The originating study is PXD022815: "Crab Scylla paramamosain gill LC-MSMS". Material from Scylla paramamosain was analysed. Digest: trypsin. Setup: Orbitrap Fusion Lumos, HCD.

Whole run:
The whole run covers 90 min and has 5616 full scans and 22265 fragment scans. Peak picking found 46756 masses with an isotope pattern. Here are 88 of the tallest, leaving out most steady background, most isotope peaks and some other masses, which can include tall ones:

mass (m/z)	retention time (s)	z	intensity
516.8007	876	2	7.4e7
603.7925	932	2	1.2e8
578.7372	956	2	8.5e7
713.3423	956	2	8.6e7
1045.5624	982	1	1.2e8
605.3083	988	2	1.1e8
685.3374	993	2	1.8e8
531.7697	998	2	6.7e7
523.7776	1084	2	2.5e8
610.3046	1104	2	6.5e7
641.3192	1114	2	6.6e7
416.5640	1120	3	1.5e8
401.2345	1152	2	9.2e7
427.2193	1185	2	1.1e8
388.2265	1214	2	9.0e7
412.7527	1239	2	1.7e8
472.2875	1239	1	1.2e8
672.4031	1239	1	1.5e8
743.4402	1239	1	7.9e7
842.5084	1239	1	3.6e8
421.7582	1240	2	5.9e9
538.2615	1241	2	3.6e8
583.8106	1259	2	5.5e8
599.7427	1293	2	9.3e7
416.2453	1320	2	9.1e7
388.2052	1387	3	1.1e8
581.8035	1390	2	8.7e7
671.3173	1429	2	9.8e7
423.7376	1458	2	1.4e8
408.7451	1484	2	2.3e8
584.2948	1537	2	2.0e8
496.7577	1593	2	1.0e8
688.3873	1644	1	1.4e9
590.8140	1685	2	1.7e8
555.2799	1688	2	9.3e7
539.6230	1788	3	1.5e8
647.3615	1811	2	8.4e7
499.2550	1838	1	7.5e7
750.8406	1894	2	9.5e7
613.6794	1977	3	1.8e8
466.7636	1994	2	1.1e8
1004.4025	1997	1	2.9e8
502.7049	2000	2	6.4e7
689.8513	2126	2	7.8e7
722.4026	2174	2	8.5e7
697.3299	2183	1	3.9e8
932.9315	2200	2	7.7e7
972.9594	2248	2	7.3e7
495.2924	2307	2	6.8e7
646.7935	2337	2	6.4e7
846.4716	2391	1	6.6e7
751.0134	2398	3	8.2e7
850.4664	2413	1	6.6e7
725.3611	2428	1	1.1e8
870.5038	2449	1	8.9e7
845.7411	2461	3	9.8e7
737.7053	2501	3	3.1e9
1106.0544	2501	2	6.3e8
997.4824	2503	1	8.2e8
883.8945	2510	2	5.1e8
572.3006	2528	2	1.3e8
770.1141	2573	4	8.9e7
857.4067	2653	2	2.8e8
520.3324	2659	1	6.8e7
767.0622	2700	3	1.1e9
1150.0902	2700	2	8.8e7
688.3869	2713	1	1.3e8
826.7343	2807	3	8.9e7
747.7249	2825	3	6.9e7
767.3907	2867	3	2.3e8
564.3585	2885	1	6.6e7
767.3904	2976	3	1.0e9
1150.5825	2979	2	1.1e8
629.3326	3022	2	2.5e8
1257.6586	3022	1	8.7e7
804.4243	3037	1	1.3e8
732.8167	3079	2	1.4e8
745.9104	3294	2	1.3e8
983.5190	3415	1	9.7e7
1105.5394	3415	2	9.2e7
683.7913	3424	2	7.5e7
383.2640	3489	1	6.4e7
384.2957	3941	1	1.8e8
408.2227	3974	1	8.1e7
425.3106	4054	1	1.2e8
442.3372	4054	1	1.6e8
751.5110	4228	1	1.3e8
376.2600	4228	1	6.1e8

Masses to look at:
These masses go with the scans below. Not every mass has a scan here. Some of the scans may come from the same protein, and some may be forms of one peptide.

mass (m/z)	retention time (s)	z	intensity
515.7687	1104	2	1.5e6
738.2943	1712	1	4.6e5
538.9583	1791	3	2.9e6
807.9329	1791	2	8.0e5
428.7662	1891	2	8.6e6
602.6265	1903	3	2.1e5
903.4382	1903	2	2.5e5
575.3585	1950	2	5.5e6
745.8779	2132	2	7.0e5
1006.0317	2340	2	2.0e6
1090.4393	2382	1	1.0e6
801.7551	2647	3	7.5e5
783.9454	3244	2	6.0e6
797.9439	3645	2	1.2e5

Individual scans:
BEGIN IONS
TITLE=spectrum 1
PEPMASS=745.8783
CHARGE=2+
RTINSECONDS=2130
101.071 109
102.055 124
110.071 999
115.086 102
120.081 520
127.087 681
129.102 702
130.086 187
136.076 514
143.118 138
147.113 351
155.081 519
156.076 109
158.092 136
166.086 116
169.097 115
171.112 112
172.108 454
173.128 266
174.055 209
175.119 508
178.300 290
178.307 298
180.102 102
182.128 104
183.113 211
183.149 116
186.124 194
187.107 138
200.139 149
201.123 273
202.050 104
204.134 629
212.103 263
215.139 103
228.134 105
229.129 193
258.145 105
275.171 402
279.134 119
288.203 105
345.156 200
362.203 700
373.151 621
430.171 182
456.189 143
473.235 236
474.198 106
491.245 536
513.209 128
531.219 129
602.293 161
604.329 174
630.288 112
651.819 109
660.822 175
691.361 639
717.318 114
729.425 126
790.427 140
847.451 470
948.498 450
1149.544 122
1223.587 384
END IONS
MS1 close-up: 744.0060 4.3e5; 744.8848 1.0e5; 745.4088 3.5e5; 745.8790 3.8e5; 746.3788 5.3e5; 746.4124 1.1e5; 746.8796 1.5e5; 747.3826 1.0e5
Possible peptides:
1) LGPGW(+31.99)TGVSIESAGK (0.90)
From: DnaJ homolog subfamily C member 10 (O3P69_013691, A0AAW0SR35)
Annotated peaks:
ion	m/z
immonium E	102.055
y1-H2O+	129.102
y1-NH3+	130.086
a2+	143.118
y1+	147.113
b2+	171.112
y2-H2O+	186.124
y2-NH3+	187.107
y2+	204.134
int GPG	212.103
y3-NH3+	258.145
y3+	275.171
y4+	362.203
int PGW(+31.99)	373.151
int GPGW(+31.99)	430.171
y5-H2O+	473.235
int PGW(+31.99)T	474.198
y5+	491.245
int PGW(+31.99)TG	531.219
y6+	604.329
int PGW(+31.99)TGV	630.288
y13-H2O++	651.819
y13++	660.822
y7+	691.361
y8+	790.427
y9+	847.451
y10+	948.498
y11-NH3+	1149.544
y12+	1223.587

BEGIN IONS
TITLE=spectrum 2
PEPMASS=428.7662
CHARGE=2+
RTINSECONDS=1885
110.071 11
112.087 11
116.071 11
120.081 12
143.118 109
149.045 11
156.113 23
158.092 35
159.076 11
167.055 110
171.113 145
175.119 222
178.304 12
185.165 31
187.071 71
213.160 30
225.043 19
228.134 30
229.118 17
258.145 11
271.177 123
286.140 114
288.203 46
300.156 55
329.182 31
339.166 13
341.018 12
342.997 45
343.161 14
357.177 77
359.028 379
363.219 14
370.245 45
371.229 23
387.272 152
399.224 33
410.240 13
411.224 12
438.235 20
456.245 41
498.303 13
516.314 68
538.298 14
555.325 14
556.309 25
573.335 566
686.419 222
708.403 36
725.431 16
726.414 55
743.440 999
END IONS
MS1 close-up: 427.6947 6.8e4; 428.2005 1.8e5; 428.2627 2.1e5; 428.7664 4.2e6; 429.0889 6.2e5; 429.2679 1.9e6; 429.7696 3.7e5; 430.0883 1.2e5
Possible peptides:
1) IGLGEVIR (0.50)
2) IGIGEVIR (0.50)
The I/L forms fit the peaks equally well.
From: peptidylprolyl isomerase (D2DSH8)
Annotated peaks under the best match:
ion	m/z
immonium R-NH3	112.087
a2+	143.118
y1-NH3+	158.092
int GE-CO	159.076
b2+	171.113
y1+	175.119
int VI-CO	185.165
int GE	187.071
int VI	213.160
int GLG	228.134
int EV	229.118
y2-NH3+	271.177
int GEV	286.140
y2+	288.203
int LGE	300.156
int GLGE	357.177
y7-H2O++	363.219
y3-NH3+	370.245
y3+	387.272
int LGEV	399.224
y4-H2O+	498.303
y4+	516.314
y5-H2O+	555.325
y5-NH3+	556.309
y5+	573.335
y6+	686.419
y7-H2O+	725.431
y7-NH3+	726.414
y7+	743.440

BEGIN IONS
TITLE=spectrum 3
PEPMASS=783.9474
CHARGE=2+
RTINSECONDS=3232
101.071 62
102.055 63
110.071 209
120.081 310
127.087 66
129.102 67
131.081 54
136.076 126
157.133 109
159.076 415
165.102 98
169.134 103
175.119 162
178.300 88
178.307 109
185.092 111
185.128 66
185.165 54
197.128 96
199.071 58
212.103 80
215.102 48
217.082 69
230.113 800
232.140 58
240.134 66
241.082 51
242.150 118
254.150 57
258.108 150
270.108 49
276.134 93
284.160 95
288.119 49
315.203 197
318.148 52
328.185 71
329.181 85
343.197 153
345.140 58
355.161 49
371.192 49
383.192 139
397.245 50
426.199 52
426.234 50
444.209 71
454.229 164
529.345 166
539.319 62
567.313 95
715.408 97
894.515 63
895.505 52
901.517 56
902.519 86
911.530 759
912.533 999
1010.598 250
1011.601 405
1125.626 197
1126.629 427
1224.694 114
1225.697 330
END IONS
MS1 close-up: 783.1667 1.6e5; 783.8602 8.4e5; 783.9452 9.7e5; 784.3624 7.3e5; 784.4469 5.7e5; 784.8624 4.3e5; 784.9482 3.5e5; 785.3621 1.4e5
Possible peptides:
1) TGAIVDVPVGEAILGR (0.99)
From: ATP synthase subunit alpha (O3P69_017724, A0AAW0SJ94)
Annotated peaks:
ion	m/z
immonium E	102.055
a2+	131.081
b2+	159.076
y1+	175.119
b3-H2O+	212.103
b3+	230.113
y2+	232.140
int GAI	242.150
int PVG	254.150
int GEA	258.108
a4+	315.203
int IVD	328.185
b4+	343.197
int GEAI	371.192
int PVGE	383.192
int PVGEA	454.229
y5+	529.345
int PVGEAI	567.313
y7+	715.408
y9+	911.530
y10+	1010.598
y11+	1125.626
y12+	1224.694

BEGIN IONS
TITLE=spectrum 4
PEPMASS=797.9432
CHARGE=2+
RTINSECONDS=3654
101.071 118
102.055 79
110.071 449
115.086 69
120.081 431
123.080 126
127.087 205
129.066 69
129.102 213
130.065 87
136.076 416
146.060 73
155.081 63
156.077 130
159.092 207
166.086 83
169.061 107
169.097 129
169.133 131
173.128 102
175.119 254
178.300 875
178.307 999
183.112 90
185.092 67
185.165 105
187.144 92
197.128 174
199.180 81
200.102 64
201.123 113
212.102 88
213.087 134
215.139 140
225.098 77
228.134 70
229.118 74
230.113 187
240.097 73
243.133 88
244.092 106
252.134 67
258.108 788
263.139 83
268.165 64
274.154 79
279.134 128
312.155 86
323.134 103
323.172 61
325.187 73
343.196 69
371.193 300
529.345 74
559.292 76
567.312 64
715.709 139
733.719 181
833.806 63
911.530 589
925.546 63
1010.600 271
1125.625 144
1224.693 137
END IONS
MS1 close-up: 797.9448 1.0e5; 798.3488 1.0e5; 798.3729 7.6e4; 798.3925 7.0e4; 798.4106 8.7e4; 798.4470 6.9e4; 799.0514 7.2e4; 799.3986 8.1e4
Possible peptides:
1) (+27.99)-TGAIVDVPVGEAILGR (0.40)
From: ATP synthase subunit alpha (O3P69_017724, A0AAW0SJ94), if the peptide is right
Annotated peaks:
ion	m/z
a1+	102.055
b2-H2O+	169.061
y1+	175.119
a3+	230.113
b3-H2O+	240.097
b3+	258.108
int DVP	312.155
a4+	343.196
b4+	371.193
y5+	529.345
int PVGEAI	567.312
y9+	911.530
y10+	1010.600
y11+	1125.625
y12+	1224.693

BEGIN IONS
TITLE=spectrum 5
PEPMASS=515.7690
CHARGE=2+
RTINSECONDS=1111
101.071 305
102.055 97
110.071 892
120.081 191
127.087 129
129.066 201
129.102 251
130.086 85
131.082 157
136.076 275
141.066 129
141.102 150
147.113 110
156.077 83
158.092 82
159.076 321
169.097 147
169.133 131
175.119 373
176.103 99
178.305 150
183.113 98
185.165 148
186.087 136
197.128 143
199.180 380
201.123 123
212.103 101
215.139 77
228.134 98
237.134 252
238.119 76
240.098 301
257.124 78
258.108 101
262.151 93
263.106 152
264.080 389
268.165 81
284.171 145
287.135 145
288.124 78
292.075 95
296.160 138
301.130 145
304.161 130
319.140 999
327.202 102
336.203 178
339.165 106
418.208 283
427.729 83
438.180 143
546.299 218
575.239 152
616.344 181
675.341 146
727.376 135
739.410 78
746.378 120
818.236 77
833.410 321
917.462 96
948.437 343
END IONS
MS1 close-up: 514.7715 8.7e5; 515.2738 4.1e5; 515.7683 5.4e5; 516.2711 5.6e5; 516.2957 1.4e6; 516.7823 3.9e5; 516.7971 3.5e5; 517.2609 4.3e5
Possible peptides:
1) TGQQVVVHY (0.98)
From: peptidylprolyl isomerase (D2DSH8)
Annotated peaks:
ion	m/z
immonium Q	101.071
immonium H	110.071
a2+	131.082
immonium Y	136.076
b2-H2O+	141.066
b2+	159.076
b3+	287.135
y2-H2O+	301.130
y2+	319.140
int QVV	327.202
int VVH	336.203
y3+	418.208
y5+	616.344
y6-NH3+	727.376

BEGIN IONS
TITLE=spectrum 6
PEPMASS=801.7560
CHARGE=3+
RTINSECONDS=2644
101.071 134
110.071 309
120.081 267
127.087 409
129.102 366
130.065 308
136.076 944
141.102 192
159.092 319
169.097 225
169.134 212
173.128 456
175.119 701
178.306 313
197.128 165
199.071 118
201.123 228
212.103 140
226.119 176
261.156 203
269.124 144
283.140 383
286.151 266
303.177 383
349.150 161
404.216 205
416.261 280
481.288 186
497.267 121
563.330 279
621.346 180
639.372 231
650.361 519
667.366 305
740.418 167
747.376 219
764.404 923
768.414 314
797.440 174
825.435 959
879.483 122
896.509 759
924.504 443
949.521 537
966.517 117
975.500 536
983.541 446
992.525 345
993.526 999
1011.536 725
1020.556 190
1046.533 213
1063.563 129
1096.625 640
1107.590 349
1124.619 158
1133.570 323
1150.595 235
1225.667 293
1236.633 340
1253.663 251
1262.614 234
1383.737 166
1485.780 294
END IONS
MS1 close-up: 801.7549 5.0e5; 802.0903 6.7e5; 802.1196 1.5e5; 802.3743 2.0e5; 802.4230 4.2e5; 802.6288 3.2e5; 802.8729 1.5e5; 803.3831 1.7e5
Possible peptides:
1) RLGPGWTGVSIESAGK(+43.01)NSFIQR (0.90)
From: DnaJ homolog subfamily C member 10 (O3P69_013691, A0AAW0SR35)
Annotated peaks:
ion	m/z
immonium Q	101.071
immonium F	120.081
b2-NH3++	127.087
immonium W	159.092
int SI-CO	173.128
y1+	175.119
int SI	201.123
int GPG	212.103
y2-NH3+	286.151
y2+	303.177
int NSF	349.150
b8-H2O++	404.216
y3+	416.261
b5+	481.288
b10-H2O++	497.267
y4+	563.330
a6+	639.372
y5+	650.361
b6+	667.366
a7+	740.418
y6-NH3+	747.376
y6+	764.404
b7+	768.414
a8+	797.440
b8+	825.435
a9+	896.509
b9+	924.504
y8-NH3+	975.500
a10+	983.541
y8+	992.525
b10-H2O+	993.526
b10+	1011.536
y9-NH3+	1046.533
y9+	1063.563
a11+	1096.625
b11-NH3+	1107.590
b11+	1124.619
y10-NH3+	1133.570
y10+	1150.595
a12+	1225.667
b12-NH3+	1236.633
b12+	1253.663
y11-NH3+	1262.614

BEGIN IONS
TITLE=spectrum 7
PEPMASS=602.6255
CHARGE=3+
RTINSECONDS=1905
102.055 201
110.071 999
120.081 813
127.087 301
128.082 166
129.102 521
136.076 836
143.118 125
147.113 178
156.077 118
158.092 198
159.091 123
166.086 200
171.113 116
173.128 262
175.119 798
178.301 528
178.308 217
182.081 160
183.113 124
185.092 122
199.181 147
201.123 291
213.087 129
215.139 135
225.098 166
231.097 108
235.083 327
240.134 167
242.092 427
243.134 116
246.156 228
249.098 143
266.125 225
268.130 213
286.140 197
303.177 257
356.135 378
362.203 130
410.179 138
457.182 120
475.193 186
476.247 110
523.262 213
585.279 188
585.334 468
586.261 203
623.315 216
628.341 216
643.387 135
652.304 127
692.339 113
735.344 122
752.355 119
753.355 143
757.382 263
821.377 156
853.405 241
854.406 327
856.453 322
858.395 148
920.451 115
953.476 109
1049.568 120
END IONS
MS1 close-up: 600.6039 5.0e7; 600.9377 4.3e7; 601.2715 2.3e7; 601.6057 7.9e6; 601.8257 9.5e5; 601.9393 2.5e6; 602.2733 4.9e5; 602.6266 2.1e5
Possible peptides:
1) HQSGIETTVTEFTEAR (0.99)
From: Laminin subunit gamma-1 (O3P69_006102, A0AAW0U5X4)
Annotated peaks:
ion	m/z
immonium E	102.055
immonium H	110.071
immonium F	120.081
y1-NH3+	158.092
y1+	175.119
y2+	246.156
b2-NH3+	249.098
b2+	266.125
b4+	410.179
y4+	476.247
b5+	523.262
y5+	623.315
b6+	652.304
b7-H2O+	735.344
y6+	752.355
b7+	753.355
y7+	853.405
b8+	854.406
b9+	953.476

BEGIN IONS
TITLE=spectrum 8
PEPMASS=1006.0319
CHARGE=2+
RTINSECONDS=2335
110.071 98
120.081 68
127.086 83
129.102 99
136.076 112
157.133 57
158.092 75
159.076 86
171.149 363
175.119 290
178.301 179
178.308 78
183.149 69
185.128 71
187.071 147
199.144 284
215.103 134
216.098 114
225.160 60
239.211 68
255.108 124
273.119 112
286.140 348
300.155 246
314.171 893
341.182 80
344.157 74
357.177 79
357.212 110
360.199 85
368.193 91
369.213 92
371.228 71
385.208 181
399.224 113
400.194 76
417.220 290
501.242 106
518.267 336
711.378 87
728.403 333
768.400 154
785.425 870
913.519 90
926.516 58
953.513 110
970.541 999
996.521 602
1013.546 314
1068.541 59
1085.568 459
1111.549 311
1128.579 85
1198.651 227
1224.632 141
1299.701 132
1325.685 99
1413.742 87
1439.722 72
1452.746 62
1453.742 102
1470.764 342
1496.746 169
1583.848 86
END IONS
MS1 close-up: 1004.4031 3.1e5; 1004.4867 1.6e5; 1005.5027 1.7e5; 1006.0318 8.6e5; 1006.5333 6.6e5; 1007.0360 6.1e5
Possible peptides: unknown

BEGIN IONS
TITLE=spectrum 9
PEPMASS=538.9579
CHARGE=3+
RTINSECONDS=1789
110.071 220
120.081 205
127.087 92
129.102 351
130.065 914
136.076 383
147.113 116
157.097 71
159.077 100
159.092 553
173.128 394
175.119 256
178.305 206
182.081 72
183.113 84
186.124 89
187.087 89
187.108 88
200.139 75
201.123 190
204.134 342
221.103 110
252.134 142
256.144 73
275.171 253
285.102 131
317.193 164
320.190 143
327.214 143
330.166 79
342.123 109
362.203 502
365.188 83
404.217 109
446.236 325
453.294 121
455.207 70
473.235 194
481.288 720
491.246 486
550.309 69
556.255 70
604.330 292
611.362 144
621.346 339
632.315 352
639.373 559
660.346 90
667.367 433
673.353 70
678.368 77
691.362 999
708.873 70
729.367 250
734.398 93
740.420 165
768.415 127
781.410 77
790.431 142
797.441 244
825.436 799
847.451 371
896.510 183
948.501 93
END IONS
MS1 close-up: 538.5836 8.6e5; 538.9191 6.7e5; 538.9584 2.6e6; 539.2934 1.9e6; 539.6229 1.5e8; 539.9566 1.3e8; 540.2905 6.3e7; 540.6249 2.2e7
Compared with scan 1, this peptide measures about 124.11 Da heavier. The peaks in common include scan 1's y3+, y4+, y5+, y6+, y7+, y8+, y9+ and y10+.
Possible peptides:
1) RLGPGWTGVSIESAGK (0.99)
From: DnaJ homolog subfamily C member 10 (O3P69_013691, A0AAW0SR35)
Annotated peaks:
ion	m/z
b2-NH3++	127.087
y1-H2O+	129.102
y1+	147.113
int GV	157.097
int TG	159.077
immonium W	159.092
int SI-CO	173.128
int SI-H2O	183.113
y2-H2O+	186.124
y2-NH3+	187.108
int SI	201.123
y2+	204.134
y3+	275.171
b3+	327.214
int SIE	330.166
y4+	362.203
b8-H2O++	404.217
a5+	453.294
y5-H2O+	473.235
b5+	481.288
y5+	491.246
y6+	604.330
a6+	639.373
b6+	667.367
y7+	691.362
a7+	740.420
b7+	768.415
y8+	790.431
a8+	797.441
b8+	825.436
y9+	847.451
y10+	948.501
Likely also present: M(+15.99)HGLTVDDPWEAAR/3 at m/z 538.58, with y1+ 175.119, b2+ 285.102, y3+ 317.193, b3+ 342.123, y4+ 446.236, b4+ 455.207, b5+ 556.255, y5+ 632.315, y6+ 729.367

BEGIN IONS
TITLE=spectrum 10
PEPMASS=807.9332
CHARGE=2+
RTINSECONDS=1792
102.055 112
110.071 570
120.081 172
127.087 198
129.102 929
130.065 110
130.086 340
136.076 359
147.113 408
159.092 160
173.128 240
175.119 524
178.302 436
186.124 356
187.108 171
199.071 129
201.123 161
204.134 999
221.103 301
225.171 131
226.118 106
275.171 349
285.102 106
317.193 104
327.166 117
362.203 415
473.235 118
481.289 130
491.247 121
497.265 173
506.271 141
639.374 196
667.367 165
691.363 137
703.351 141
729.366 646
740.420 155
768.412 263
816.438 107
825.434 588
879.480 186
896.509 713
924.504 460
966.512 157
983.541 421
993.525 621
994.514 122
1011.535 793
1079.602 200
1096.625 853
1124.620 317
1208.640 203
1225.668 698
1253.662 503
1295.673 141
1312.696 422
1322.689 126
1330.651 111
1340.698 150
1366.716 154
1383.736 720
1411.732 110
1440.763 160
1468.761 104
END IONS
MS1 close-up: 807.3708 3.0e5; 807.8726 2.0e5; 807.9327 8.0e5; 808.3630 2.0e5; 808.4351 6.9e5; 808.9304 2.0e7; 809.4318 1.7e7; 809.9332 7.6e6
Same neutral mass as scan 9, in a different charge state and at about the same time. The peaks in common include scan 9's b7+, b8+, y1+, y2+, y3+, y4+, y5+ and y7+.
Possible peptides:
1) RLGPGWTGVSIESAGK (0.99)
From: DnaJ homolog subfamily C member 10 (O3P69_013691, A0AAW0SR35)
Annotated peaks:
ion	m/z
immonium E	102.055
y1-H2O+	129.102
y1-NH3+	130.086
y1+	147.113
immonium W	159.092
int SI-CO	173.128
y2-H2O+	186.124
y2-NH3+	187.108
int SI	201.123
y2+	204.134
y3+	275.171
y4+	362.203
y5-H2O+	473.235
b5+	481.289
y5+	491.247
b10-H2O++	497.265
b10++	506.271
a6+	639.374
b6+	667.367
y7+	691.363
a7+	740.420
b7+	768.412
b8+	825.434
a9+	896.509
b9+	924.504
a10+	983.541
b10-H2O+	993.525
b10-NH3+	994.514
b10+	1011.535
a11+	1096.625
b11+	1124.620
a12+	1225.668
b12+	1253.662
a13+	1312.696
b13-H2O+	1322.689
b13+	1340.698
a14+	1383.736
b14+	1411.732
a15+	1440.763
b15+	1468.761

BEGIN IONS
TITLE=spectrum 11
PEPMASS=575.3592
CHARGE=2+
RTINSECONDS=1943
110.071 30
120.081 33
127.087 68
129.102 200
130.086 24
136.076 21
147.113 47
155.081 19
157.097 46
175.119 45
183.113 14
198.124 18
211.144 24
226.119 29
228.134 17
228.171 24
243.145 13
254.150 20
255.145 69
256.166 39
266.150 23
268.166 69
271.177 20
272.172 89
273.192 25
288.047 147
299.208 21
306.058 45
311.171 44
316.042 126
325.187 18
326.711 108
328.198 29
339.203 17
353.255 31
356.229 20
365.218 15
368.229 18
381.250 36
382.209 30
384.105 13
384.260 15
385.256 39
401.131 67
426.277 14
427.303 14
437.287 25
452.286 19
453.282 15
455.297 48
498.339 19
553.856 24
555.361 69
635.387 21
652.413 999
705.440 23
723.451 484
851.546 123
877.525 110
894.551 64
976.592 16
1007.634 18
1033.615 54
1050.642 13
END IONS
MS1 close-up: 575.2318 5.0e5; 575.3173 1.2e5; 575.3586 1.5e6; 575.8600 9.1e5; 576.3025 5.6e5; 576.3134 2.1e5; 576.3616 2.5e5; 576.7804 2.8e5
Possible peptides:
1) VGVK(+43.01)APGIIPR (0.90)
From: ATP synthase subunit alpha (O3P69_017724, A0AAW0SJ94)
Annotated peaks:
ion	m/z
int PG-CO	127.087
a2+	129.102
int PG	155.081
b2+	157.097
y1+	175.119
int IP	211.144
int APG	226.119
a3+	228.171
int K(+43.01)A	243.145
y2-NH3+	255.145
b3+	256.166
int PGI	268.166
int VK(+43.01)	271.177
y2+	272.172
y6++	326.711
int GVK(+43.01)	328.198
int APGI	339.203
y3-NH3+	368.229
int PGII	381.250
y3+	385.256
y4+	498.339
y5+	555.361
y6-NH3+	635.387
y6+	652.413
y7+	723.451
y8-NH3+	877.525
y8+	894.551
y9-NH3+	976.592
y10-NH3+	1033.615
y10+	1050.642

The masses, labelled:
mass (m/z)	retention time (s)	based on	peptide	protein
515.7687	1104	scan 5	TGQQVVVHY	peptidylprolyl isomerase (D2DSH8)
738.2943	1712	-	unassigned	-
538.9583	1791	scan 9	RLGPGWTGVSIESAGK	DnaJ homolog subfamily C member 10 (A0AAW0SR35)
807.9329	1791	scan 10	RLGPGWTGVSIESAGK	DnaJ homolog subfamily C member 10 (A0AAW0SR35)
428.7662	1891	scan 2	IGLGEVIR (I or L uncertain)	peptidylprolyl isomerase (D2DSH8)
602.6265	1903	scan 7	HQSGIETTVTEFTEAR	Laminin subunit gamma-1 (A0AAW0U5X4)
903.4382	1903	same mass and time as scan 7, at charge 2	HQSGIETTVTEFTEAR	Laminin subunit gamma-1 (A0AAW0U5X4)
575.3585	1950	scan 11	VGVK(+43.01)APGIIPR	ATP synthase subunit alpha (A0AAW0SJ94)
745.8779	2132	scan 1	LGPGW(+31.99)TGVSIESAGK	DnaJ homolog subfamily C member 10 (A0AAW0SR35)
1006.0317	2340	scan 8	unassigned	-
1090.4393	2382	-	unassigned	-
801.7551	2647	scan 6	RLGPGWTGVSIESAGK(+43.01)NSFIQR	DnaJ homolog subfamily C member 10 (A0AAW0SR35)
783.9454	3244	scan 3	TGAIVDVPVGEAILGR	ATP synthase subunit alpha (A0AAW0SJ94)
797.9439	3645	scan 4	(+27.99)-TGAIVDVPVGEAILGR (only a guess)	ATP synthase subunit alpha (A0AAW0SJ94), if the peptide is right

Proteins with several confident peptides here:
- Scans 1, 6, 9 and 10: 3 peptides of DnaJ homolog subfamily C member 10 (O3P69_013691, A0AAW0SR35). These scans cover residues 144-165 of its 1078 residues.
- Scans 2 and 5: 2 peptides of peptidylprolyl isomerase (D2DSH8). These scans cover residues 19-27 and 51-58 of its 110 residues.
- Scans 3 and 11: 2 peptides of ATP synthase subunit alpha (O3P69_017724, A0AAW0SJ94). These scans cover residues 131-146 and 169-179 of its 550 residues. Scan 4 may belong here too.